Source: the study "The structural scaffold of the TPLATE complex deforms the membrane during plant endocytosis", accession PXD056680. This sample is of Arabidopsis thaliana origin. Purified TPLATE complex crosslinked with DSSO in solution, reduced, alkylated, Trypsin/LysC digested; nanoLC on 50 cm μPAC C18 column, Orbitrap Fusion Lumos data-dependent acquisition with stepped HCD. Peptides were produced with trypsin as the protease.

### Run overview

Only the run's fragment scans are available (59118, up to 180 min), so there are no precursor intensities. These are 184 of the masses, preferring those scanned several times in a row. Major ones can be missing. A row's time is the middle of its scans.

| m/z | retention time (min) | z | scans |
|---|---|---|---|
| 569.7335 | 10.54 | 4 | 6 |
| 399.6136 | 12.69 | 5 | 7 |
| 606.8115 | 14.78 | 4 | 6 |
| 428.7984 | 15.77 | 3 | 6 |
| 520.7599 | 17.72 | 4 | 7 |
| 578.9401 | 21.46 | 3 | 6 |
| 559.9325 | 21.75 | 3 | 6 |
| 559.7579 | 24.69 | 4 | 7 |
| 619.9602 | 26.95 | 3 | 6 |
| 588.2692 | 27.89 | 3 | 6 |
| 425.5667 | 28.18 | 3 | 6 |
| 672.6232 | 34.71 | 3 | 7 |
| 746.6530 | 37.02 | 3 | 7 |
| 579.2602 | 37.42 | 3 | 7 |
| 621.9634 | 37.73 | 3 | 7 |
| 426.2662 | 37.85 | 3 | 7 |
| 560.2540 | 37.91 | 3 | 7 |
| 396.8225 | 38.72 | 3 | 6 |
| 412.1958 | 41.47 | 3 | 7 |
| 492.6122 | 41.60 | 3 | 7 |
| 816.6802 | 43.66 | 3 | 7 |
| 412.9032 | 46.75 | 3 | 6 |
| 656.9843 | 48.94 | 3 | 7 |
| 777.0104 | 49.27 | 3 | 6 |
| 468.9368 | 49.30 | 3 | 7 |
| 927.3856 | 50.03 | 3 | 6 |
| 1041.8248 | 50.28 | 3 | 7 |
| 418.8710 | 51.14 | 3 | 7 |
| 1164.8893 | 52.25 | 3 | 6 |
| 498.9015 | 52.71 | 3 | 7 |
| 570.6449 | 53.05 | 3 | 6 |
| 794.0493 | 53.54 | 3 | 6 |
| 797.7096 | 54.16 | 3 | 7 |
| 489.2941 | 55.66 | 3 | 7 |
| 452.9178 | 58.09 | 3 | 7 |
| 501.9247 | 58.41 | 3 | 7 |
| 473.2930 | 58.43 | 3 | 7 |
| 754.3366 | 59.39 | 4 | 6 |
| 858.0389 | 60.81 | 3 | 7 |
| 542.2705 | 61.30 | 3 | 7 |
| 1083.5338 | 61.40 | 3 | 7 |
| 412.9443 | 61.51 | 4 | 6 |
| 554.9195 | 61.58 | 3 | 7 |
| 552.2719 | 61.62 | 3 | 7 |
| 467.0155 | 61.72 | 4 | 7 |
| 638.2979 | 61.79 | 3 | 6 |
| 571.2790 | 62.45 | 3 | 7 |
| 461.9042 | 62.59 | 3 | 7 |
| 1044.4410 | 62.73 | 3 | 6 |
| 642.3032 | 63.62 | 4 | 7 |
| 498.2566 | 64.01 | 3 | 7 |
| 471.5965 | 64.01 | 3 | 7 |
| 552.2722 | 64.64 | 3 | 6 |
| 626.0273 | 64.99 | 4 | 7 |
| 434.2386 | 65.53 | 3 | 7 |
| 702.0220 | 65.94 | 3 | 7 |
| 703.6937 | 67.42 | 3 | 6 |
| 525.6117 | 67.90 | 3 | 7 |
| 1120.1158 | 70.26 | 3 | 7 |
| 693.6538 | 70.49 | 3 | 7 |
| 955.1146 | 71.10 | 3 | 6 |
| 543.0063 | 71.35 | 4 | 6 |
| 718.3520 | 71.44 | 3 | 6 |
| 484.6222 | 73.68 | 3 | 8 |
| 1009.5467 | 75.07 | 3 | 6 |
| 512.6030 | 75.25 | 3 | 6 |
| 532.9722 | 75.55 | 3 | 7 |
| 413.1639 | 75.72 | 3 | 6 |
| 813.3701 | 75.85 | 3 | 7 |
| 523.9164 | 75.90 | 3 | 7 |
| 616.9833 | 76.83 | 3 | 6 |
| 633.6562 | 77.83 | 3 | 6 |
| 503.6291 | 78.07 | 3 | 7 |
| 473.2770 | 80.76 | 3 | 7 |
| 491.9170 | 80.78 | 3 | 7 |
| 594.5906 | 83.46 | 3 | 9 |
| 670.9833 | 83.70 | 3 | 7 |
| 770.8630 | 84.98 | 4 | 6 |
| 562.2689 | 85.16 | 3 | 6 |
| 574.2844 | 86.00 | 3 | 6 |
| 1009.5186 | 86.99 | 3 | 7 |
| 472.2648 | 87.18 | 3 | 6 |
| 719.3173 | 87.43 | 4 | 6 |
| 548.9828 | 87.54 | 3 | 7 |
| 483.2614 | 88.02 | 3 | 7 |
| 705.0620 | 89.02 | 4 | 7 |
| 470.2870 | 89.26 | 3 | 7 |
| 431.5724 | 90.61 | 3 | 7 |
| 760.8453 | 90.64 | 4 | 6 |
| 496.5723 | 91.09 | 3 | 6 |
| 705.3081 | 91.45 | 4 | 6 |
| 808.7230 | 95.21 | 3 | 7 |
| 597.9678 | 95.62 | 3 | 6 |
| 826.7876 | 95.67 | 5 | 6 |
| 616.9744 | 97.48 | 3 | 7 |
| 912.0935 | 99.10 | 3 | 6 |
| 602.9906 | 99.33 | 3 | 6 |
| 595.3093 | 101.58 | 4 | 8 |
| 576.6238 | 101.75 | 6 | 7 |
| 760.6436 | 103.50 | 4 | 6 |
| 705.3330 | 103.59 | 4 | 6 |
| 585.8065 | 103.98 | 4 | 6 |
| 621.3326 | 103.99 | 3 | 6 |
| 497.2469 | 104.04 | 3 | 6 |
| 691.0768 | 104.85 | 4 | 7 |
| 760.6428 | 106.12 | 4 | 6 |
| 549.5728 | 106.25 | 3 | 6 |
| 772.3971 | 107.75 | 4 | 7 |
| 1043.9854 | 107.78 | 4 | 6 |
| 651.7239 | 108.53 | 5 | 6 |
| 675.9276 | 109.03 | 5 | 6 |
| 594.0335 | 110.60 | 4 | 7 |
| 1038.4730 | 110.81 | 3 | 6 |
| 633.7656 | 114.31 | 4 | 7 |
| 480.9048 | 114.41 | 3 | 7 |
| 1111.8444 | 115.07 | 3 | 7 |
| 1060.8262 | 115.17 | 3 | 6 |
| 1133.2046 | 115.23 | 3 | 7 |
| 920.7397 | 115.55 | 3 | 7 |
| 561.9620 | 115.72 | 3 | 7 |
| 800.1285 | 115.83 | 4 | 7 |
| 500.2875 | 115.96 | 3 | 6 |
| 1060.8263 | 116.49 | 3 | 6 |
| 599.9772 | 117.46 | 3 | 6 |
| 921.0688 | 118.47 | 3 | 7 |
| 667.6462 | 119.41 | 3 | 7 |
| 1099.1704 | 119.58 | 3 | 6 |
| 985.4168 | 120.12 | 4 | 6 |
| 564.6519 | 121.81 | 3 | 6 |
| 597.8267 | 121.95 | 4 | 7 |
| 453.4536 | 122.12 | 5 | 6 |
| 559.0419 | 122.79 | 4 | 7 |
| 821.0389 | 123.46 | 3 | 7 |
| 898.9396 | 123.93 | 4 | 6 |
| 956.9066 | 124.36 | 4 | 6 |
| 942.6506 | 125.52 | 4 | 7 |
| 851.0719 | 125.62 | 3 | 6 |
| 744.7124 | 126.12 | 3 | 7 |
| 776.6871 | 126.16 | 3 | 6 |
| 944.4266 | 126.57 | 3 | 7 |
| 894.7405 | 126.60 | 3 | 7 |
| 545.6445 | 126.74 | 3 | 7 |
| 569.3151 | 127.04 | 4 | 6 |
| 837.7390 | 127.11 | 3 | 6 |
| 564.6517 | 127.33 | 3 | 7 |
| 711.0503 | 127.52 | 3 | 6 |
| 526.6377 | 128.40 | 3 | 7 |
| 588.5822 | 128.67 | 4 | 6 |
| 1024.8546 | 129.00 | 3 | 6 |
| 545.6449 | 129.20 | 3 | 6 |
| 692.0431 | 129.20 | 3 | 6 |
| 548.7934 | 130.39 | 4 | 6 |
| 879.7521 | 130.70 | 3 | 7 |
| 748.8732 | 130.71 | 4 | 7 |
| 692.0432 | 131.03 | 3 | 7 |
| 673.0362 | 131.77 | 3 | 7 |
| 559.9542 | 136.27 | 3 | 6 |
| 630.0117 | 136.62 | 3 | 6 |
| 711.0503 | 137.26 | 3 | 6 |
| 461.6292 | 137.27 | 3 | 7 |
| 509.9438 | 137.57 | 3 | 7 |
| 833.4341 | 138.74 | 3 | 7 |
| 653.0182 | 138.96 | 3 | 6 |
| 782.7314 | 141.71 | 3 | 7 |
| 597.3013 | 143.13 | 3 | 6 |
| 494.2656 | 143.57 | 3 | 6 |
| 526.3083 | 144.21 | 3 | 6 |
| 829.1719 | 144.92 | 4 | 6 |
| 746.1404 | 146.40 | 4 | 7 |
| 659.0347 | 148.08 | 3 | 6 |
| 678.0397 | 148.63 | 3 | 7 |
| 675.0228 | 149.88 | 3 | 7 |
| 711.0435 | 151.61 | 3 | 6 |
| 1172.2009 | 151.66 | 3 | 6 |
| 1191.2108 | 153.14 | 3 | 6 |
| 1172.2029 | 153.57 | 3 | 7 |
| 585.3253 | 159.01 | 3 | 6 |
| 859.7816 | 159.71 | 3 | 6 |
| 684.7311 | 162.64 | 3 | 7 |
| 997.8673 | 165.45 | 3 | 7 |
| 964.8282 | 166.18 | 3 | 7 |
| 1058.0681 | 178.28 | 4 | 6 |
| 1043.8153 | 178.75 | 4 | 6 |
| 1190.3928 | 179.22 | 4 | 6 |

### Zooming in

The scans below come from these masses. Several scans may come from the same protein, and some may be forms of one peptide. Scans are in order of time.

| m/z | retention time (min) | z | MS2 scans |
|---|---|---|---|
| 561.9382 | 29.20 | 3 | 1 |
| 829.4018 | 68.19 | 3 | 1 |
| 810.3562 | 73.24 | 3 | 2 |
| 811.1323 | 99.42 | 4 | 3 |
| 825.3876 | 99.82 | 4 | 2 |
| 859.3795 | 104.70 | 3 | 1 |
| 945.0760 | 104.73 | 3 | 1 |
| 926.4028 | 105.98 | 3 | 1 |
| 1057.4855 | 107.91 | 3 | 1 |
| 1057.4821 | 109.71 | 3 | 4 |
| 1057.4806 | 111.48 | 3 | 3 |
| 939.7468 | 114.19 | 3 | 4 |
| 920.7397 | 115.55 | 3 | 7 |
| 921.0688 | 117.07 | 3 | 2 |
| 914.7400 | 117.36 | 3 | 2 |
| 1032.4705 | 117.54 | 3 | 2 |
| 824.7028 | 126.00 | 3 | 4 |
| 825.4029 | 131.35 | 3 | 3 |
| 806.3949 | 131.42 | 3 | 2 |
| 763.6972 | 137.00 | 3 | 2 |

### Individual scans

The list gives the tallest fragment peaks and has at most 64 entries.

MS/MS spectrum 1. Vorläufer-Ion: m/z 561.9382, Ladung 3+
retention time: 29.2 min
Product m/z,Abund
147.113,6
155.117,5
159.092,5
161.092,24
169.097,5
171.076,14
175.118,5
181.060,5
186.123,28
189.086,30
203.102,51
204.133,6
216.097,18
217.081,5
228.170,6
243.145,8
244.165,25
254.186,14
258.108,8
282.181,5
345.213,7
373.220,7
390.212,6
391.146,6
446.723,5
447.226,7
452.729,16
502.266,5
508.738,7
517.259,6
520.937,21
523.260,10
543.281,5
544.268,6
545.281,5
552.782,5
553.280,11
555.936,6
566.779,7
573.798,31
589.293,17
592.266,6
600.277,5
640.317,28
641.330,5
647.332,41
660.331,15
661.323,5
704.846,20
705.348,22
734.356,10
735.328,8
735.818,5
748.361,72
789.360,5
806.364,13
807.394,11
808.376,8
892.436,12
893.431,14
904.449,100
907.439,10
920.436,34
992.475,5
Annotated peaks:
a2 161.092
b2-H2O 171.076
y1 175.118
internal GK 186.123
b2 189.086
internal SE 217.081
internal GGK 243.145
b3-H2O 258.108
y3 373.220
internal FGGK 390.212
b4 391.146
y8++ 452.729
y4 502.266
y10++ 545.281
precursor-H2O+++ 555.936
y11++ 573.798
y5 589.293
y12++ 647.332
y6 660.331
y13++ 704.846
y13++ isotope 705.348
y14++ 748.361
y7 807.394
y8 904.449
Matches:
- STSDFGGKPFASETPR (99%)
Source protein: Calcium-binding EF hand family protein (AN1_LOCUS2300, A0A654ECX6)

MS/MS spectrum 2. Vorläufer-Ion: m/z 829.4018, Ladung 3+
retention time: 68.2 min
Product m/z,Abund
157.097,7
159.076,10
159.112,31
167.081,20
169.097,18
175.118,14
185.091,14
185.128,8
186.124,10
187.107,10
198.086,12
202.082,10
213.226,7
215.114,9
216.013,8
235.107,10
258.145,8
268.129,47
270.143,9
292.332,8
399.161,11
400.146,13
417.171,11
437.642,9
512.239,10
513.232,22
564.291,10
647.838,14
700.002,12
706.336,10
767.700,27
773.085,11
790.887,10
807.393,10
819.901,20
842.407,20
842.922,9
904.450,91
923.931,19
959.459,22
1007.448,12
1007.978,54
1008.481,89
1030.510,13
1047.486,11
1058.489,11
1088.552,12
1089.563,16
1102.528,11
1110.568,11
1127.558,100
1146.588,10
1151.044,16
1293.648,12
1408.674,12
Compared with scan 1, the neutral mass is about 802.39 Da heavier. Recurring here: scan 1's y1, y7 and y8.
Annotated peaks:
a2 159.112
b2-H2O 169.097
y1 175.118
b2 187.107
internal TPA 270.143
y7 807.393
y16++ 842.407
y8 904.450
y17++ 923.931
y18++ 959.459
y19++ 1007.978
y19++ isotope 1008.481
y20++ 1058.489
y10 1089.563
y11 1146.588
y12 1293.648
y13 1408.674
Matches:
- SVPSTPAYSTSDFGGKPFASETPR (99%)
Source protein: Calcium-binding EF hand family protein (AN1_LOCUS2300, A0A654ECX6)

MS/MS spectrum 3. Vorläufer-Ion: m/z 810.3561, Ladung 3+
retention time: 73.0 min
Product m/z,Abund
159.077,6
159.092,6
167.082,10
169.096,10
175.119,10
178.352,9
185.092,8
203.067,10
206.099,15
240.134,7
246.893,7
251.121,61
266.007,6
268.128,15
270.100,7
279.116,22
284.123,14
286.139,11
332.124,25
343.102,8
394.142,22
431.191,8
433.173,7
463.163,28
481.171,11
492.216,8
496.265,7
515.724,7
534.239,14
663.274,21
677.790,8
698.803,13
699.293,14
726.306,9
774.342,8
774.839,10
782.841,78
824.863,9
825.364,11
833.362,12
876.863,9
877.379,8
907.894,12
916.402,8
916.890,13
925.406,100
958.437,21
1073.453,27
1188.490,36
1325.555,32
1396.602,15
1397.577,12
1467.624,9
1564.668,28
Annotated peaks:
internal PS-H2O 167.082
internal PA 169.096
y1 175.119
internal PS 185.092
internal DS 203.067
internal PAA 240.134
a2 251.121
internal PST-H2O 268.128
b2 279.116
internal PST 286.139
b3 394.142
b4-H2O 463.163
b4 481.171
internal PAAHD 492.216
y11++ 663.274
y12++ 698.803
y14++ 782.841
y15-NH3++ 824.863
y15-NH3++ isotope 825.364
y15++ 833.362
y17-H2O++ 916.402
y17-NH3++ 916.890
y17++ 925.406
y8 958.437
y9 1073.453
y10 1188.490
y11 1325.555
y12 1396.602
y13 1467.624
y14 1564.668
Matches:
- MFDSVPSTPAAHDDFSNNSFSR (99%)
Source protein: Calcium-binding EF hand family protein (AN1_LOCUS2300, A0A654ECX6)

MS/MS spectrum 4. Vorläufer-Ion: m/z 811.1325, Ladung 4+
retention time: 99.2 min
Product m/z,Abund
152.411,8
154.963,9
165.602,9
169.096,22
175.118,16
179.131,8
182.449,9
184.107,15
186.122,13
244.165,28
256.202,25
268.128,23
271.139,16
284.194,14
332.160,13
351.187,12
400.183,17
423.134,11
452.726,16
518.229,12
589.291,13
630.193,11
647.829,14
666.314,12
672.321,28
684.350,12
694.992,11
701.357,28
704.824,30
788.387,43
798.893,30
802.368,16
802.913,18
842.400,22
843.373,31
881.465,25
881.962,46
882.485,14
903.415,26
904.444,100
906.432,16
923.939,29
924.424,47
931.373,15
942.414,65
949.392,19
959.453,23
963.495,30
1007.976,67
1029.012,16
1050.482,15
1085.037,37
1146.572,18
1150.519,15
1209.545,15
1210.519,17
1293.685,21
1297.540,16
Against scan 2, the neutral mass is about 755.32 Da heavier. Recurring here: scan 2's y1, y8, y11, y16++, y17++, y18++ and y19++. Moved by the same mass: scan 2's b2 to 942.414 (b8 here).
Annotated peaks:
y1 175.118
internal PAY 332.160
y8++ 452.726
y5 589.291
y19+++ 672.321
y15++ 798.893
y16++ 842.400
y8 904.444
y17++ 923.939
b8-H2O 924.424
b8 942.414
y18++ 959.453
y19++ 1007.976
y11 1146.572
b11-H2O 1209.545
b11-NH3 1210.519
Matches:
- KSYFDDSVPSTPAYSTSDFGGKPFASETPR (90%)
Source protein: Calcium-binding EF hand family protein (AN1_LOCUS2300, A0A654ECX6)

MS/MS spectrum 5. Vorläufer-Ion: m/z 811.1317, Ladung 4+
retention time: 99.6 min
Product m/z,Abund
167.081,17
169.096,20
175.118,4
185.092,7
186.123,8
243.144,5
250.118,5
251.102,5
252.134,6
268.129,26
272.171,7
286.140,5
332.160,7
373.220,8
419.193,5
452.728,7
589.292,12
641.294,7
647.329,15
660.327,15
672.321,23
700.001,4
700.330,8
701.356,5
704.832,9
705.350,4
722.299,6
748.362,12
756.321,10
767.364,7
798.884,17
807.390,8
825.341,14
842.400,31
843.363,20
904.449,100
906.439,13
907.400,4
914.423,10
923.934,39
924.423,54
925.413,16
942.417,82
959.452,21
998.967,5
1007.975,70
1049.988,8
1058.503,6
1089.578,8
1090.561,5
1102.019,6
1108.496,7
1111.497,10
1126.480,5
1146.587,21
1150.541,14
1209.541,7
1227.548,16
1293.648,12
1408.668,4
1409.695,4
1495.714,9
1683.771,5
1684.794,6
The same precursor as scan 4 and at about the same time. The peaks in common include scan 4's y8++, y11, y15++, y16++, y17++, y18++, y19++ and y19+++.
Annotated peaks:
internal PS-H2O 167.081
internal PA 169.096
y1 175.118
internal PS 185.092
internal GK 186.123
internal GGK 243.144
internal SY 251.102
internal PST-H2O 268.129
y2 272.171
internal PST 286.140
internal PAY 332.160
y3 373.220
internal PAYS 419.193
y8++ 452.728
y5 589.292
b5 641.294
y12++ 647.329
y6 660.327
y19+++ 672.321
y13++ 704.832
y14++ 748.362
b6 756.321
y22+++ 767.364
y15++ 798.884
y7 807.390
b7-H2O 825.341
y16++ 842.400
b7 843.363
y8 904.449
a8 914.423
y17++ 923.934
b8-H2O 924.423
b8 942.417
y18++ 959.452
y19-H2O++ 998.967
y19++ 1007.975
y20-NH3++ 1049.988
y20++ 1058.503
y10 1089.578
y21++ 1102.019
b10-H2O 1108.496
y11 1146.587
y22++ 1150.541
b11-H2O 1209.541
b11 1227.548
y12 1293.648
y13 1408.668
y14 1495.714
y16 1683.771
Matches:
- KSYFDDSVPSTPAYSTSDFGGKPFASETPR (99%)
Source protein: Calcium-binding EF hand family protein (AN1_LOCUS2300, A0A654ECX6)

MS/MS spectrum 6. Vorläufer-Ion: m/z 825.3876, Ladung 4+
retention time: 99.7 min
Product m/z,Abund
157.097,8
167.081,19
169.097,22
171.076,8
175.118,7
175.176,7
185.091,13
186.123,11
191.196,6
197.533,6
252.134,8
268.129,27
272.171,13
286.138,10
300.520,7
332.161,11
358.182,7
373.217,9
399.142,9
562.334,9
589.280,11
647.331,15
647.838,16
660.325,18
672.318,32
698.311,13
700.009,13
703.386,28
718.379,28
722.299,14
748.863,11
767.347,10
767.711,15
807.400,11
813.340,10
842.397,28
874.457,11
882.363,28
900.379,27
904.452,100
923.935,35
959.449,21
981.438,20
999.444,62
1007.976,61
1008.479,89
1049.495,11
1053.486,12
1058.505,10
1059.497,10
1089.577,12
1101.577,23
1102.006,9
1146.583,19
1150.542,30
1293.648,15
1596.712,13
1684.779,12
Against scan 4, this peptide measures about 57.02 Da heavier. Shared peaks include scan 4's y1, y8, y11, y16++, y17++, y18++, y19++ and y19+++. Shifted by that mass: that scan's b8 to 999.444.
Annotated peaks:
internal PS-CO 157.097
internal PS-H2O 167.081
internal PA 169.097
y1 175.118
internal PS 185.091
b1 186.123
internal PST-H2O 268.129
y2 272.171
internal PST 286.138
internal PAY 332.161
y3 373.217
y12++ 647.331
y12++ isotope 647.838
y6 660.325
y19+++ 672.318
b5 698.311
y7 807.400
b6 813.340
y16++ 842.397
b7-H2O 882.363
b7 900.379
y8 904.452
y17++ 923.935
y18++ 959.449
b8-H2O 981.438
b8 999.444
y19++ 1007.976
y19++ isotope 1008.479
y20-H2O++ 1049.495
y20++ 1058.505
y10 1089.577
y21++ 1102.006
y11 1146.583
y22++ 1150.542
y12 1293.648
Matches:
- [Carbamidomethyl]-KSYFDDSVPSTPAYSTSDFGGKPFASETPR (85%)
- K[Carbamidomethyl]SYFDDSVPSTPAYSTSDFGGKPFASETPR (5%)
Localization is not certain.
Source protein: Calcium-binding EF hand family protein (AN1_LOCUS2300, A0A654ECX6)

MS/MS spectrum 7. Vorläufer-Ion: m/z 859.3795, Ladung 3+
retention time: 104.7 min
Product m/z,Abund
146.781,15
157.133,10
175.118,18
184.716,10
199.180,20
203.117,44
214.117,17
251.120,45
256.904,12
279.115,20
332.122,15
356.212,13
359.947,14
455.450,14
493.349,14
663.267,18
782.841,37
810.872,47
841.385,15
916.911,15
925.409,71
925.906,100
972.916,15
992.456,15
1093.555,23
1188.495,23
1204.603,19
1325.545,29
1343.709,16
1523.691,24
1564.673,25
Relative to scan 3, the neutral mass is about 147.07 Da heavier. Recurring here: that scan's y1, y10, y11, y14, y14++ and y17++.
Annotated peaks:
y1 175.118
a2 251.120
b2 279.115
y14++ 782.841
y17++ 925.409
y17++ isotope 925.906
y10 1188.495
y11 1325.545
y14 1564.673
Matches:
- FMFDSVPSTPAAHDDFSNNSFSR (90%)
Source protein: Calcium-binding EF hand family protein (AN1_LOCUS2300, A0A654ECX6)

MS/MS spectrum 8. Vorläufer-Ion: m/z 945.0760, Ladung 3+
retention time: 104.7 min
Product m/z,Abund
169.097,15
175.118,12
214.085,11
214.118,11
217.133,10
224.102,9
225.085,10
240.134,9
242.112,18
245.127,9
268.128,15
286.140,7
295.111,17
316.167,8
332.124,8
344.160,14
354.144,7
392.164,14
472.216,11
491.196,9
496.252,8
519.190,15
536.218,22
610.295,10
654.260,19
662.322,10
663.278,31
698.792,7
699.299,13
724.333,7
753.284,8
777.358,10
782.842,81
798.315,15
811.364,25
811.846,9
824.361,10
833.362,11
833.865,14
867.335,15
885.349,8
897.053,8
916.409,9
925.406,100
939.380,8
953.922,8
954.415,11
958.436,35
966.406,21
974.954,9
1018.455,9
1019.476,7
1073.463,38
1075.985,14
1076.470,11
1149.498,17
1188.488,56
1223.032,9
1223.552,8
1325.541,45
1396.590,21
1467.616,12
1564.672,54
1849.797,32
Against scan 7, the neutral mass is about 257.09 Da heavier. Shared peaks include that scan's y1, y10, y11, y14, y14++ and y17++. Moved by the same mass: that scan's b2 to 536.218 (b4 here).
Annotated peaks:
internal PA 169.097
y1 175.118
a2 214.118
b2-H2O 224.102
internal PAA 240.134
b2 242.112
y2-NH3 245.127
internal PST-H2O 268.128
internal PST 286.140
internal FM[Oxidation] 295.111
internal PFM[Oxidation] 392.164
b4-CH4SO 472.216
y4 496.252
b4 536.218
y5 610.295
internal PFM[Oxidation]FD 654.260
y11++ 663.278
y12++ 698.792
y6 724.333
y14++ 782.842
b6 798.315
y7 811.364
y15-H2O++ 824.361
y15++ 833.362
y15++ isotope 833.865
b7-H2O 867.335
b7 885.349
y24+++ 897.053
y17-H2O++ 916.409
y17++ 925.406
y8 958.436
b8-H2O 966.406
y18++ 974.954
y19++ 1018.455
y9 1073.463
y20++ 1075.985
y21++ 1149.498
y10 1188.488
y22++ 1223.032
y11 1325.541
y12 1396.590
y13 1467.616
y14 1564.672
y17 1849.797
Matches:
- [Carbamidomethyl]-SPFM[Oxidation]FDSVPSTPAAHDDFSNNSFSR (70%)
Source protein: Calcium-binding EF hand family protein (AN1_LOCUS2300, A0A654ECX6), if the peptide is right

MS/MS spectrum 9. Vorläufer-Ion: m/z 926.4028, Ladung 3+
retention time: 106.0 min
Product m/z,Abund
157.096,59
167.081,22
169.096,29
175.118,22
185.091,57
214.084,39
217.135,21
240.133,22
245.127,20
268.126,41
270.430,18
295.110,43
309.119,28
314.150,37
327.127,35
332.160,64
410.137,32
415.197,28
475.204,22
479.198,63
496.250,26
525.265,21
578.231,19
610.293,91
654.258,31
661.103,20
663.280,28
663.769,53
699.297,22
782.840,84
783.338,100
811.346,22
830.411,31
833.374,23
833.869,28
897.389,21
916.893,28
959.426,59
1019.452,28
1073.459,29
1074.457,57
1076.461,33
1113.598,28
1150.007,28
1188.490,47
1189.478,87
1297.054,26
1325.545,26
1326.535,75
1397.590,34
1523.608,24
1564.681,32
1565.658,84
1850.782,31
Annotated peaks:
a2 157.096
b2-H2O 167.081
internal PA 169.096
y1 175.118
b2 185.091
internal PAA 240.133
y2-NH3 245.127
internal FM[Oxidation] 295.110
b3-H2O 314.150
b3 332.160
internal M[Oxidation]FD 410.137
b4-CH4SO 415.197
b4 479.198
y4 496.250
internal PSTPAA 525.265
y5 610.293
internal PFM[Oxidation]FD 654.258
y11++ 663.769
y12++ 699.297
y14++ 783.338
y15++ 833.869
y24+++ 897.389
y17-H2O++ 916.893
y8 959.426
y9 1074.457
y20++ 1076.461
y21++ 1150.007
y10 1189.478
y23++ 1297.054
y11 1326.535
y12 1397.590
y14 1565.658
y17 1850.782
Matches:
- SPFM[Oxidation]FDSVPSTPAAHDDFSN[Deamidated]NSFSR (95%)
Source protein: Calcium-binding EF hand family protein (AN1_LOCUS2300, A0A654ECX6)

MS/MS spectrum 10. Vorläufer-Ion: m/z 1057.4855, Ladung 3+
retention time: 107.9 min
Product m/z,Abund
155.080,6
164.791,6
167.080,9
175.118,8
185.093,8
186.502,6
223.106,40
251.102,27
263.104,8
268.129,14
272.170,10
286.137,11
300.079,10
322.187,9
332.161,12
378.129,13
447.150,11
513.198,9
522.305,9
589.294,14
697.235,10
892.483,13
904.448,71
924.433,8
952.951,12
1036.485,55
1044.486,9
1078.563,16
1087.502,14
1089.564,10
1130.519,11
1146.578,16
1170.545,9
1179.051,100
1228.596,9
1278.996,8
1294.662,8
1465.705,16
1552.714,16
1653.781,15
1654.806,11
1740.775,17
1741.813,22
Annotated peaks:
internal PS-H2O 167.080
y1 175.118
internal PS 185.093
a2 223.106
b2 251.102
internal PST-H2O 268.129
y2 272.170
internal PST 286.137
internal PAY 332.161
internal FDD 378.129
b4 513.198
y5 589.294
y8 904.448
y19++ 1036.485
y10 1089.564
y21++ 1130.519
y11 1146.578
y22-NH3++ 1170.545
y22++ 1179.051
y23++ 1228.596
y13 1465.705
y15 1653.781
Matches:
- SYFDDSVPSTPAYSTSD[Carbamidomethyl]FGGKPFASETPR (30%)
- SYFDDSVPSTPAYSTSDFGGK[Carbamidomethyl]PFASETPR (5%)
Localization is not certain.
Source protein: Calcium-binding EF hand family protein (AN1_LOCUS2300, A0A654ECX6), if the peptide is right

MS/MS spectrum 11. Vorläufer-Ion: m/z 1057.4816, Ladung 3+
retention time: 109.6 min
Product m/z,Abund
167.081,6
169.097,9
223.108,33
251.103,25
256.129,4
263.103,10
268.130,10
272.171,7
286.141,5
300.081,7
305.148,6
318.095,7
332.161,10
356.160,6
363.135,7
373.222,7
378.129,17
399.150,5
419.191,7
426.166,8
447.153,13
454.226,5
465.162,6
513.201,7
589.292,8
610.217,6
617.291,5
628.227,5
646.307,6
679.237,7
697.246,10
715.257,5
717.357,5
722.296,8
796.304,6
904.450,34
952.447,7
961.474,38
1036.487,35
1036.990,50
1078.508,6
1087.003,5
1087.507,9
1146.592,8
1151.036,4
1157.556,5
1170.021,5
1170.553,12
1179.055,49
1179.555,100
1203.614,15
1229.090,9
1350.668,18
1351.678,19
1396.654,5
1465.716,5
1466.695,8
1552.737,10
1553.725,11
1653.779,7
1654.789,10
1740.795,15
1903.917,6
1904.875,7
Against scan 6, the neutral mass is about 128.10 Da lighter. The peaks in common include that scan's y2 and y3. Shifted by that mass: scan 6's y10 to 961.474 (y8 here).
Annotated peaks:
internal PA 169.097
a2 223.108
b2 251.103
internal FD 263.103
internal PST-H2O 268.130
y2 272.171
internal PST 286.141
internal DDS-H2O 300.081
internal DDS 318.095
internal PAY 332.161
y3 373.222
internal FDD 378.129
internal PAYS 419.191
internal YFD 426.166
internal FDDS 465.162
b4 513.201
b5-H2O 610.217
internal PSTPAY 617.291
b5 628.227
y5 646.307
b6-H2O 697.246
b6 715.257
y6 717.357
b7-H2O 796.304
y17++ 952.447
y8 961.474
y19++ 1036.487
y19++ isotope 1036.990
y20-NH3++ 1078.508
y20++ 1087.003
y20++ isotope 1087.507
y10 1146.592
y22-NH3++ 1170.553
y22++ 1179.055
y22++ isotope 1179.555
y11 1203.614
y12 1350.668
y12 isotope 1351.678
y13 1465.716
y14 1552.737
y15 1653.779
y15 isotope 1654.789
y16 1740.795
y17 1903.917
Matches:
- SYFDDSVPSTPAYSTSDFGGKPFASE[Carbamidomethyl]TPR (70%)
Source protein: Calcium-binding EF hand family protein (AN1_LOCUS2300, A0A654ECX6), if the peptide is right

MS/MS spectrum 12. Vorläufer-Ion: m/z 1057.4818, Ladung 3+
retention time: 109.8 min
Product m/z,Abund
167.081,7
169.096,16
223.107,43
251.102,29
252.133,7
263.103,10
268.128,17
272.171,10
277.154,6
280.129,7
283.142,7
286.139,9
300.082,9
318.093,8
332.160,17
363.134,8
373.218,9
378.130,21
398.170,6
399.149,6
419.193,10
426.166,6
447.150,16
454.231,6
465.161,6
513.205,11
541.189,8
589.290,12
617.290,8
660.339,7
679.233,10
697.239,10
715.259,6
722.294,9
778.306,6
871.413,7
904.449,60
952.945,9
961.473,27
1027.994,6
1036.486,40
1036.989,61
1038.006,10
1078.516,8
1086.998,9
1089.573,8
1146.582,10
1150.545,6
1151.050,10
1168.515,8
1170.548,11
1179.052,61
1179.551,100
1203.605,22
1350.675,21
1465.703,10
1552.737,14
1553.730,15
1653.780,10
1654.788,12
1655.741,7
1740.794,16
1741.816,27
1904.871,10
Relative to scan 5, the neutral mass is about 71.07 Da lighter. Recurring here: that scan's y2, y3, y5 and y8.
Annotated peaks:
internal PA 169.096
a2 223.107
b2 251.102
internal FD 263.103
internal PST-H2O 268.128
y2 272.171
internal PST 286.139
internal DDS-H2O 300.082
internal DDS 318.093
internal PAY 332.160
y3 373.218
internal FDD 378.130
b3 398.170
internal PAYS 419.193
internal YFD 426.166
internal PSTPA 454.231
internal FDDS 465.161
internal YFDD 541.189
y5 589.290
internal PSTPAY 617.290
b6-H2O 697.239
b6 715.259
y8 904.449
y19++ 1036.486
y19++ isotope 1036.989
y20++ 1086.998
y9 1089.573
y10 1146.582
y22-NH3++ 1170.548
y22++ 1179.052
y22++ isotope 1179.551
y11 1203.605
y12 1350.675
y13 1465.703
y14 1552.737
y14 isotope 1553.730
y15 1653.780
y15 isotope 1654.788
Matches:
- SYFDDSVPSTPAYSTSDFGGK[Carbamidomethyl]PFASETPR (75%)
Source protein: Calcium-binding EF hand family protein (AN1_LOCUS2300, A0A654ECX6), if the peptide is right

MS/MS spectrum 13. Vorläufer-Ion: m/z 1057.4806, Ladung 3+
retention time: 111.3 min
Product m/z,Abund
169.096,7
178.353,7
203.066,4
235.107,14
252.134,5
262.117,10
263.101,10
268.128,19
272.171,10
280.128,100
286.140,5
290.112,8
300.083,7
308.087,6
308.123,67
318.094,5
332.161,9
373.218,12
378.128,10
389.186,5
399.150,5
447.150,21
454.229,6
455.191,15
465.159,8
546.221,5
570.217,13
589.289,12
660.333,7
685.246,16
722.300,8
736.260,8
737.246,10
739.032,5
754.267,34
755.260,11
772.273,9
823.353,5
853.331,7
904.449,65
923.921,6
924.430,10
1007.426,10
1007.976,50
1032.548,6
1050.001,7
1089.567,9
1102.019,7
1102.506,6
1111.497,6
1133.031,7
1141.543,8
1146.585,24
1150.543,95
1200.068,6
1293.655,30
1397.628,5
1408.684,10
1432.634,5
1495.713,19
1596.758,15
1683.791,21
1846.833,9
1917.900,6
Against scan 5, this peptide measures about 71.08 Da lighter. The peaks in common include that scan's y12, y13, y14, y16, y17++, y19++, y21++ and y22++. Moved by the same mass: scan 5's b5 to 570.217 (b4 here), b6 to 685.246 (b5 here), b7 to 772.273 (b6 here).
Annotated peaks:
internal PA 169.096
internal DS 203.066
internal AY 235.107
internal FGG 262.117
internal FD 263.101
y2 272.171
a2 280.128
y5-H2O++ 286.140
b2-H2O 290.112
internal DDS-H2O 300.083
b2 308.123
internal DDS 318.094
internal PAY 332.161
y3 373.218
internal FDD 378.128
internal PSTPA 454.229
b3 455.191
internal FDDS 465.159
b4 570.217
y5 589.289
y6 660.333
b5 685.246
b6-H2O 754.267
b6 772.273
b7-H2O 853.331
y8 904.449
y17++ 923.921
y17++ isotope 924.430
y19++ 1007.976
y9 1032.548
y10 1089.567
y21++ 1102.019
y22-H2O++ 1141.543
y11 1146.585
y22++ 1150.543
y23++ 1200.068
y12 1293.655
y13 1408.684
y14 1495.713
y15 1596.758
y16 1683.791
y18 1917.900
Matches:
- [Carbamidomethyl]-SYFDDSVPSTPAYSTSDFGGKPFASETPR (75%)
Source protein: Calcium-binding EF hand family protein (AN1_LOCUS2300, A0A654ECX6), if the peptide is right

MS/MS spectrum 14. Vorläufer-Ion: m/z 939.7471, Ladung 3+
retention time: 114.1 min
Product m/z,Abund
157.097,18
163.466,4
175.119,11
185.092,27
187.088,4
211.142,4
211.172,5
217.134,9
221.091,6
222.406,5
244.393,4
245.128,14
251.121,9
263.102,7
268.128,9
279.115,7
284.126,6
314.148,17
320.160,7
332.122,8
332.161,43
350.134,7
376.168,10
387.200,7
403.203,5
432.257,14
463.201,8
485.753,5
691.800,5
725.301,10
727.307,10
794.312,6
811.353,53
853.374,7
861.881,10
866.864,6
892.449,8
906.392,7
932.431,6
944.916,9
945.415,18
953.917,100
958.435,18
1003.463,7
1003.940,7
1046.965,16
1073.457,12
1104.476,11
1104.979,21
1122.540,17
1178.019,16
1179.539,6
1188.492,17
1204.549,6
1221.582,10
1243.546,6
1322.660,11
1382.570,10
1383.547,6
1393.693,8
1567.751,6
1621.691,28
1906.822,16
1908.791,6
Against scan 3, the neutral mass is about 388.17 Da heavier. Recurring here: that scan's y1, y8, y9 and y10.
Annotated peaks:
a2 157.097
y1 175.119
b2 185.092
y2-NH3 245.128
internal FM-CO 251.121
internal FD 263.102
internal FM 279.115
b3-H2O 314.148
internal FDS-H2O 332.122
b3 332.161
internal FDS 350.134
internal PFM 376.168
b4 463.201
y11++ 691.800
b6 725.301
y12++ 727.307
b7-H2O 794.312
y14++ 811.353
y15-NH3++ 853.374
y15++ 861.881
y17-H2O++ 944.916
y17-NH3++ 945.415
y17++ 953.917
y8 958.435
y18++ 1003.463
b18++ 1003.940
y19++ 1046.965
y9 1073.457
b20++ 1104.476
b20++ isotope 1104.979
y21++ 1178.019
y10 1188.492
y22++ 1243.546
y11 1382.570
y14 1621.691
y17 1906.822
Matches:
- SPFMFDSVPSTPAAH[Carbamidomethyl]DDFSNNSFSR (90%)
Source protein: Calcium-binding EF hand family protein (AN1_LOCUS2300, A0A654ECX6)

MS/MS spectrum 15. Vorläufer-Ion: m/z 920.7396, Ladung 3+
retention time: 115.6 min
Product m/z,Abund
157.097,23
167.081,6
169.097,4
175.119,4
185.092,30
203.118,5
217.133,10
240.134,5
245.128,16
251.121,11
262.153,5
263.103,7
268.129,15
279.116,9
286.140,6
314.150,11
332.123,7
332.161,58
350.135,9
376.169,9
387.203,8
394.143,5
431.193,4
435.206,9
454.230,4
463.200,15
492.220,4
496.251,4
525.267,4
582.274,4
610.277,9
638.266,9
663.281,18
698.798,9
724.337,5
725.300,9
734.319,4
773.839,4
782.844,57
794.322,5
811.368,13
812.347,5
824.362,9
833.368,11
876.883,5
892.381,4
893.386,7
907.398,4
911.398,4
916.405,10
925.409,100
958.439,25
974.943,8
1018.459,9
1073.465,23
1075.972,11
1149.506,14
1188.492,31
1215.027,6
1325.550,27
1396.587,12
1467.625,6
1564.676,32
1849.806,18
Compared with scan 14, this peptide measures about 57.02 Da lighter. Shared peaks include scan 14's b2, b3, b4, b6, y1, y8, y9 and y10. Shifted by that mass, divided by the ion's charge: that scan's y11 to 1325.550, y11++ to 663.281, y12++ to 698.798, y14 to 1564.676, y14++ to 782.844.
Annotated peaks:
a2 157.097
b2-H2O 167.081
internal PA 169.097
y1 175.119
b2 185.092
internal PF-CO 217.133
internal PAA 240.134
internal PF 245.128
internal FM-CO 251.121
y2 262.153
internal FD 263.103
internal PST-H2O 268.129
internal FM 279.116
internal PST 286.140
b3-H2O 314.150
internal FDS-H2O 332.123
b3 332.161
internal FDS 350.135
internal PFM 376.169
internal MFD 394.143
a4 435.206
internal PSTPA 454.230
b4 463.200
internal PAAHD 492.220
y4 496.251
internal PSTPAA 525.267
internal PFMFD 638.266
y11++ 663.281
y12++ 698.798
y6 724.337
b6 725.300
y13++ 734.319
y14-H2O++ 773.839
y14++ 782.844
b7-H2O 794.322
y7 811.368
y15-H2O++ 824.362
y15++ 833.368
y16++ 876.883
b8-H2O 893.386
b8 911.398
y17-H2O++ 916.405
y17++ 925.409
y8 958.439
y18++ 974.943
y19++ 1018.459
y9 1073.465
y21++ 1149.506
y10 1188.492
y22++ 1215.027
y11 1325.550
y12 1396.587
y13 1467.625
y14 1564.676
y17 1849.806
Matches:
- SPFMFDSVPSTPAAHDDFSNNSFSR (99%)
Source protein: Calcium-binding EF hand family protein (AN1_LOCUS2300, A0A654ECX6)

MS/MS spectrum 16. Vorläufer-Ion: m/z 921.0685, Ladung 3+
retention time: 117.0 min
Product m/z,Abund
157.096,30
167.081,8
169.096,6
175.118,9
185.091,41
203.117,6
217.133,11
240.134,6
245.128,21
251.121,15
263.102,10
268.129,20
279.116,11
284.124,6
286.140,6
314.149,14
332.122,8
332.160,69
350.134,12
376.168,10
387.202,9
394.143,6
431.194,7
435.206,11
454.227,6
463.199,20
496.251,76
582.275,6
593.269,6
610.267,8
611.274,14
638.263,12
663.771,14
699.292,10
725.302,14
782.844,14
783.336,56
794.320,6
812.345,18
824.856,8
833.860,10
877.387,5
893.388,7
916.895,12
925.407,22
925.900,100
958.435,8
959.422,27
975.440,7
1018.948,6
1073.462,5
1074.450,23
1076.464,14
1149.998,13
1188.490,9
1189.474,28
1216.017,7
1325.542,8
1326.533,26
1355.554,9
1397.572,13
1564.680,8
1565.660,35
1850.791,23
Compared with scan 15, the neutral mass is about 0.99 Da heavier. Recurring here: scan 15's b2, b3, b4, b6, y1 and y4. Moved by the same mass: scan 15's y7 to 812.345, y8 to 959.422, y9 to 1074.450, y10 to 1189.474, y11 to 1326.533.
Annotated peaks:
a2 157.096
b2-H2O 167.081
internal PA 169.096
y1 175.118
b2 185.091
internal PAA 240.134
y2-NH3 245.128
internal FM-CO 251.121
internal FD 263.102
internal PST-H2O 268.129
internal FM 279.116
internal PST 286.140
b3-H2O 314.149
internal FDS-H2O 332.122
b3 332.160
internal FDS 350.134
internal PFM 376.168
internal MFD 394.143
a4 435.206
internal PSTPA 454.227
b4 463.199
y4 496.251
a5 582.275
y5-H2O 593.269
b5 610.267
y5 611.274
internal PFMFD 638.263
y11++ 663.771
y12++ 699.292
b6 725.302
y14++ 783.336
b7-H2O 794.320
y7 812.345
y15-H2O++ 824.856
y15++ 833.860
b8-H2O 893.388
y17-H2O++ 916.895
y17++ 925.900
y8 959.422
b19++ 1018.948
y9 1074.450
y20++ 1076.464
y21++ 1149.998
y10 1189.474
y11 1326.533
y12 1397.572
y14 1565.660
y17 1850.791
Matches:
- SPFMFDSVPSTPAAHDDFSNN[Deamidated]SFSR (95%)
Source protein: Calcium-binding EF hand family protein (AN1_LOCUS2300, A0A654ECX6)

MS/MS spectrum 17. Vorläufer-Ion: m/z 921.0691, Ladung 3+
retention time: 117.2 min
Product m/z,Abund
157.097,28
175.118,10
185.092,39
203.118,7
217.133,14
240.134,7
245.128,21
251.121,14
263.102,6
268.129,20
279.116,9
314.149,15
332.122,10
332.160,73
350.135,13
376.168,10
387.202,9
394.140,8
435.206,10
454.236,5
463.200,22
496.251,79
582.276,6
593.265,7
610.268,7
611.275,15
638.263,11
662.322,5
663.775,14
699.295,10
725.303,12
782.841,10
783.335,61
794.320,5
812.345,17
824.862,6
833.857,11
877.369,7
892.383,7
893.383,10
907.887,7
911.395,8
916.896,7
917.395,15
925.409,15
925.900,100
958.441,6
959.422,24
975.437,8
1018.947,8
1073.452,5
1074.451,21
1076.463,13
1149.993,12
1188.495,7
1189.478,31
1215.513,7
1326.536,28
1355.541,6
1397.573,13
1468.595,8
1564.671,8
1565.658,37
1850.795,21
Same precursor as scan 16 and at about the same time. The peaks in common include that scan's y12++, y14, y14++, y15++, y17, y17++, y20++ and y21++.
Annotated peaks:
a2 157.097
y1 175.118
b2 185.092
internal PAA 240.134
y2-NH3 245.128
internal FM-CO 251.121
internal FD 263.102
internal FM 279.116
b3-H2O 314.149
internal FDS-H2O 332.122
b3 332.160
internal FDS 350.135
internal PFM 376.168
internal MFD 394.140
a4 435.206
b4 463.200
y4 496.251
a5 582.276
y5-H2O 593.265
b5 610.268
y5 611.275
internal PFMFD 638.263
y11++ 663.775
y12++ 699.295
b6 725.303
y14++ 783.335
b7-H2O 794.320
y7 812.345
y15-H2O++ 824.862
y15++ 833.857
y16++ 877.369
b8-H2O 893.383
b8 911.395
y17-H2O++ 916.896
y17-NH3++ 917.395
y17++ 925.900
y8 959.422
b19++ 1018.947
y9 1074.451
y20++ 1076.463
y21++ 1149.993
y10 1189.478
y22++ 1215.513
y11 1326.536
y12 1397.573
y13 1468.595
y14 1565.658
y17 1850.795
Matches:
- SPFMFDSVPSTPAAHDDFSNN[Deamidated]SFSR (98%)
Source protein: Calcium-binding EF hand family protein (AN1_LOCUS2300, A0A654ECX6)

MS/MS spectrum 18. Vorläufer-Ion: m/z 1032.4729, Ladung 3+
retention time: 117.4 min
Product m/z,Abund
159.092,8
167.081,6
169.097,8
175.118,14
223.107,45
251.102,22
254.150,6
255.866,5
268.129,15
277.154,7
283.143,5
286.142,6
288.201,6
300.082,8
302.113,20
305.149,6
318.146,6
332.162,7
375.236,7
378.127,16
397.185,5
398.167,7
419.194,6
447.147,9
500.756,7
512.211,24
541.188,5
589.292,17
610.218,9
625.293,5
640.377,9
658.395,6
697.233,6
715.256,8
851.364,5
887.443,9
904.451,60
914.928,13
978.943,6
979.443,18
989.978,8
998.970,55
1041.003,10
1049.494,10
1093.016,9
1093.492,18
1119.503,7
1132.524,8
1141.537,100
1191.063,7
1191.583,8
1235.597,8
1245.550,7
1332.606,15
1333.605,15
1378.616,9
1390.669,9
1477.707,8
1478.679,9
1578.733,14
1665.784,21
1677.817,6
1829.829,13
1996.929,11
Against scan 5, this peptide measures about 146.10 Da lighter. Recurring here: that scan's y1, y5 and y8.
Annotated peaks:
internal PA 169.097
y1 175.118
a2 223.107
b2 251.102
y5-H2O++ 286.142
internal D[Dehydrated]FG 302.113
internal PAY 332.162
internal FDD 378.127
b3 398.167
internal PAYS 419.194
internal YFDD 541.188
y5 589.292
b5-H2O 610.218
b6 715.256
y8 904.451
y17++ 914.928
y19++ 998.970
y20++ 1049.494
y21++ 1093.016
y22-H2O++ 1132.524
y22++ 1141.537
y23++ 1191.063
b24-NH3++ 1245.550
y13 1390.669
y14 1477.707
y15 1578.733
y16 1665.784
y19 1996.929
Matches:
- SYFDDSVPSTPAYSTSD[Dehydrated]FGGKPFASETPR (80%)
Source protein: Calcium-binding EF hand family protein (AN1_LOCUS2300, A0A654ECX6), if the peptide is right

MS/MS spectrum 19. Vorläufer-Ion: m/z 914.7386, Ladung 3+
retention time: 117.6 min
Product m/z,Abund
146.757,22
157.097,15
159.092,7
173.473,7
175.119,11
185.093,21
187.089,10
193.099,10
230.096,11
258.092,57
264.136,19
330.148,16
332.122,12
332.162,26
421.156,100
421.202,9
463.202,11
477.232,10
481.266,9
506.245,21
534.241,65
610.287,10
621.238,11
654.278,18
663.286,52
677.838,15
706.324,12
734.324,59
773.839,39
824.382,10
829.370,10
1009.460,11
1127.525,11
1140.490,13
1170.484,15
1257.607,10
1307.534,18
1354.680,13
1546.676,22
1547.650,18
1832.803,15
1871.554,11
Annotated peaks: none made
Matches: none found

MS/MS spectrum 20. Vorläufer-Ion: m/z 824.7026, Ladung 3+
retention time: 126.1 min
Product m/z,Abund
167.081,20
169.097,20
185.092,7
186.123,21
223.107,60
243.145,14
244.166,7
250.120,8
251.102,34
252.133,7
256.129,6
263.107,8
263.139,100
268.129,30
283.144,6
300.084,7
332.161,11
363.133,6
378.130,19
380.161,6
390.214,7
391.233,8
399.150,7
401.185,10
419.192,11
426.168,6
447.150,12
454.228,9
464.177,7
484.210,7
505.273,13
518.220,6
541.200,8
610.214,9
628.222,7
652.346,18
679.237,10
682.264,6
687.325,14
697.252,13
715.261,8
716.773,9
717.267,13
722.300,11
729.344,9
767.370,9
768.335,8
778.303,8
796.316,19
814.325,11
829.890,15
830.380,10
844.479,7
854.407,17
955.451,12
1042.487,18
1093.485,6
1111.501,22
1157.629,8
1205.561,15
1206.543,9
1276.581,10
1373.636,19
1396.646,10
Annotated peaks:
internal PS-H2O 167.081
internal PA 169.097
internal PS 185.092
internal GK 186.123
a2 223.107
internal GGK 243.145
b2 251.102
y2 263.139
internal PAY 332.161
internal FDD 378.130
b3-H2O 380.161
internal FGGK 390.214
y3 391.233
y8-NH3++ 419.192
internal YFD 426.168
internal PSTPA 454.228
y5 505.273
b5-H2O 610.214
b5 628.222
y6 652.346
y13++ 687.325
b6-H2O 697.252
b6 715.261
y14-NH3++ 729.344
y7 767.370
b7-H2O 796.316
b7 814.325
y16++ 829.890
y8 854.407
y9 955.451
y10 1042.487
y21++ 1111.501
y11 1205.561
y12 1276.581
y13 1373.636
Matches:
- SYFDDSVPSTPAYSTSDFGGKPF (99%)
Source protein: Calcium-binding EF hand family protein (AN1_LOCUS2300, A0A654ECX6)

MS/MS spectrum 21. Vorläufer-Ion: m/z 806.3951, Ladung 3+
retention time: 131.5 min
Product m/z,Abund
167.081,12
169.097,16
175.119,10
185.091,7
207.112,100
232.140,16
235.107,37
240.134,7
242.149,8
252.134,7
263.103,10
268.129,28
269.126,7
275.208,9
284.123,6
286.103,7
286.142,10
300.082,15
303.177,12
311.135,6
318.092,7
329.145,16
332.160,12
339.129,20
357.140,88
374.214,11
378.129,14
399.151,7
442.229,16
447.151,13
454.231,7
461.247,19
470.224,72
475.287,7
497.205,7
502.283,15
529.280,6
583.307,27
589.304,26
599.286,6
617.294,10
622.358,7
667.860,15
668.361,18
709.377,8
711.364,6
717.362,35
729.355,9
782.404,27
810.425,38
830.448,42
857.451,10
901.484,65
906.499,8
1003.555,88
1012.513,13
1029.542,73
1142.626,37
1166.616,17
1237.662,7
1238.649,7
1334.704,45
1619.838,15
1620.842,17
Annotated peaks:
a2 207.112
b2 235.107
internal PST-H2O 268.129
internal PGN 269.126
y2 275.208
internal PST 286.142
internal DDS-H2O 300.082
internal DDS 318.092
internal PAY 332.160
internal FDD 378.129
internal PSTPA 454.231
y4 475.287
b4 497.205
y9++ 502.283
internal PGNLF 529.280
internal PSTPAY 617.294
y5 622.358
y12++ 667.860
y12++ isotope 668.361
y13-H2O++ 709.377
y15++ 810.425
y8 906.499
y9 1003.555
y10 1166.616
y11 1237.662
y12 1334.704
y15 1619.838
y15 isotope 1620.842
Matches:
- SFFDDSVPSTPAYPGNLFAEKK (99%)
Source protein: Calcium-binding EF hand family protein (AN1_LOCUS2300, A0A654ECX6)

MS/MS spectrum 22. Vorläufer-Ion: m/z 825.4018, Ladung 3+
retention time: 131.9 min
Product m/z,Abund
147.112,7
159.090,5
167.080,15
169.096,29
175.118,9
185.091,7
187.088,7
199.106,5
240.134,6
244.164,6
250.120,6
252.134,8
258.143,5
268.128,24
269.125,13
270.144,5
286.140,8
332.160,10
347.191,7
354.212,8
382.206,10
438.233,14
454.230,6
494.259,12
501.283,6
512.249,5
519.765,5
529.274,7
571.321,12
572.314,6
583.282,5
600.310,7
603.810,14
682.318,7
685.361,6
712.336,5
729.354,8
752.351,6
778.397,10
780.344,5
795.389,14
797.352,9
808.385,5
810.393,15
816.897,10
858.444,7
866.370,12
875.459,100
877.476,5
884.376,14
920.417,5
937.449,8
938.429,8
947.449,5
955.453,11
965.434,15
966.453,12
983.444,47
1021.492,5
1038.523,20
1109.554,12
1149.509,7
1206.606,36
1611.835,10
Annotated peaks:
y1 147.112
internal PS-H2O 167.080
internal PA 169.096
internal PS 185.091
internal TP 199.106
internal TPA-H2O 252.134
y2-H2O 258.143
internal PST-H2O 268.128
internal PGN 269.125
internal TPA 270.144
internal PST 286.140
internal PAY 332.160
y3 347.191
internal PGNL 382.206
y8++ 438.233
internal PSTPA 454.230
y4 494.259
y9++ 519.765
internal PGNLF 529.274
internal PGNLFA 600.310
y11++ 603.810
b5 682.318
b6 797.352
b7-H2O 866.370
y8 875.459
b7 884.376
a8 955.453
b8-H2O 965.434
b8 983.444
y9-NH3 1021.492
y9 1038.523
y10 1109.554
b10-H2O 1149.509
y11 1206.606
Matches:
- [Carbamidomethyl]-KSFFDDSVPSTPAYPGNLFAEK (55%)
- K[Carbamidomethyl]SFFDDSVPSTPAYPGNLFAEK (10%)
- KSFFD[Carbamidomethyl]DSVPSTPAYPGNLFAEK (5%)
Localization is not certain.
Source protein: Calcium-binding EF hand family protein (AN1_LOCUS2300, A0A654ECX6), if the peptide is right

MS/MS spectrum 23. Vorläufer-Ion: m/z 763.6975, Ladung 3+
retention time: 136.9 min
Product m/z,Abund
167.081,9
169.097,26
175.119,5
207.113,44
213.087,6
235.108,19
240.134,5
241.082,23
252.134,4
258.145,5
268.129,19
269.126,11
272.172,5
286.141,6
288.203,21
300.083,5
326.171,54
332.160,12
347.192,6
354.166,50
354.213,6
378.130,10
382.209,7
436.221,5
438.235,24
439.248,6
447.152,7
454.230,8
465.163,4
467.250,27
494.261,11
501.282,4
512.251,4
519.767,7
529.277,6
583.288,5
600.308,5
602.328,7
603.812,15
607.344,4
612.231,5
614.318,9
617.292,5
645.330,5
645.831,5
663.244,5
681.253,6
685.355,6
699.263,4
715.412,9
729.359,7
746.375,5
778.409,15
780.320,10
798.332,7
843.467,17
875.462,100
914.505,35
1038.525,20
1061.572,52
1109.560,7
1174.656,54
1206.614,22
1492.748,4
Against scan 21, this peptide measures about 128.09 Da lighter. Shared peaks include scan 21's b2. Shifted by that mass, divided by the ion's charge: scan 21's y4 to 347.192 (y3 here), y5 to 494.261 (y4 here), y8 to 778.409 (y7 here), y9 to 875.462 (y8 here), y9++ to 438.235 (y8++ here).
Annotated peaks:
a2 207.113
b2 235.108
y2-H2O 258.145
internal PST-H2O 268.129
internal PGN 269.126
internal PST 286.141
internal PAY 332.160
y3 347.192
internal FDD 378.130
internal PGNL 382.209
y8++ 438.235
internal PSTPA 454.230
internal FDDS 465.163
y4 494.261
y9++ 519.767
internal PGNLF 529.277
y11++ 603.812
y5 607.344
b5 612.231
internal PSTPAY 617.292
y12-H2O++ 645.330
y12-H2O++ isotope 645.831
b6-H2O 681.253
b6 699.263
y14++ 746.375
y7 778.409
b7-H2O 780.320
b7 798.332
y8 875.462
y9 1038.525
y10 1109.560
y11 1206.614
Matches:
- SFFDDSVPSTPAYPGNLFAEK (99%)
Source protein: Calcium-binding EF hand family protein (AN1_LOCUS2300, A0A654ECX6)

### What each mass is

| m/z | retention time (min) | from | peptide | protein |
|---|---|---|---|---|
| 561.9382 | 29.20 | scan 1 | STSDFGGKPFASETPR | Calcium-binding EF hand family protein (A0A654ECX6) |
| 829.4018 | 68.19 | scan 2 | SVPSTPAYSTSDFGGKPFASETPR | Calcium-binding EF hand family protein (A0A654ECX6) |
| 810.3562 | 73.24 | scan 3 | MFDSVPSTPAAHDDFSNNSFSR | Calcium-binding EF hand family protein (A0A654ECX6) |
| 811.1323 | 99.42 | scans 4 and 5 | KSYFDDSVPSTPAYSTSDFGGKPFASETPR | Calcium-binding EF hand family protein (A0A654ECX6) |
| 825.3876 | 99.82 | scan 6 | [Carbamidomethyl]-KSYFDDSVPSTPAYSTSDFGGKPFASETPR (site uncertain) | Calcium-binding EF hand family protein (A0A654ECX6) |
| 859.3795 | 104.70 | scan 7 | FMFDSVPSTPAAHDDFSNNSFSR | Calcium-binding EF hand family protein (A0A654ECX6) |
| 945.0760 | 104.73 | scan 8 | [Carbamidomethyl]-SPFM[Oxidation]FDSVPSTPAAHDDFSNNSFSR (uncertain) | Calcium-binding EF hand family protein (A0A654ECX6), if the peptide is right |
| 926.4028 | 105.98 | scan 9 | SPFM[Oxidation]FDSVPSTPAAHDDFSN[Deamidated]NSFSR | Calcium-binding EF hand family protein (A0A654ECX6) |
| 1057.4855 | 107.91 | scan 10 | SYFDDSVPSTPAYSTSD[Carbamidomethyl]FGGKPFASETPR (only a guess) | Calcium-binding EF hand family protein (A0A654ECX6), if the peptide is right |
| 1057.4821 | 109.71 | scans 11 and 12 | SYFDDSVPSTPAYSTSDFGGK[Carbamidomethyl]PFASETPR (uncertain) | Calcium-binding EF hand family protein (A0A654ECX6), if the peptide is right |
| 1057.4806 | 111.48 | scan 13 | [Carbamidomethyl]-SYFDDSVPSTPAYSTSDFGGKPFASETPR (uncertain) | Calcium-binding EF hand family protein (A0A654ECX6), if the peptide is right |
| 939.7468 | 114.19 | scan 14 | SPFMFDSVPSTPAAH[Carbamidomethyl]DDFSNNSFSR | Calcium-binding EF hand family protein (A0A654ECX6) |
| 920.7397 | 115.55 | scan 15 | SPFMFDSVPSTPAAHDDFSNNSFSR | Calcium-binding EF hand family protein (A0A654ECX6) |
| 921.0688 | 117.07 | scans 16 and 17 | SPFMFDSVPSTPAAHDDFSNN[Deamidated]SFSR | Calcium-binding EF hand family protein (A0A654ECX6) |
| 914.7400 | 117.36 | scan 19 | not assigned | - |
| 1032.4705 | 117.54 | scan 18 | SYFDDSVPSTPAYSTSD[Dehydrated]FGGKPFASETPR (uncertain) | Calcium-binding EF hand family protein (A0A654ECX6), if the peptide is right |
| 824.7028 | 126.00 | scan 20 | SYFDDSVPSTPAYSTSDFGGKPF | Calcium-binding EF hand family protein (A0A654ECX6) |
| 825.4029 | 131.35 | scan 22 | [Carbamidomethyl]-KSFFDDSVPSTPAYPGNLFAEK (uncertain) | Calcium-binding EF hand family protein (A0A654ECX6), if the peptide is right |
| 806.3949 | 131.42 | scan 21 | SFFDDSVPSTPAYPGNLFAEKK | Calcium-binding EF hand family protein (A0A654ECX6) |
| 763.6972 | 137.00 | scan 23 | SFFDDSVPSTPAYPGNLFAEK | Calcium-binding EF hand family protein (A0A654ECX6) |

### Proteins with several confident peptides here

- Scans 1, 2, 3, 4, 5, 6, 7, 9, 14, 15, 16, 17, 20, 21 and 23: 9 peptides of Calcium-binding EF hand family protein (AN1_LOCUS2300, A0A654ECX6). These scans cover residues 1027-1048, 1070-1099 and 1108-1132 of its 1248 residues. Scans 8, 10, 11, 12, 13, 18 and 22 may belong here too.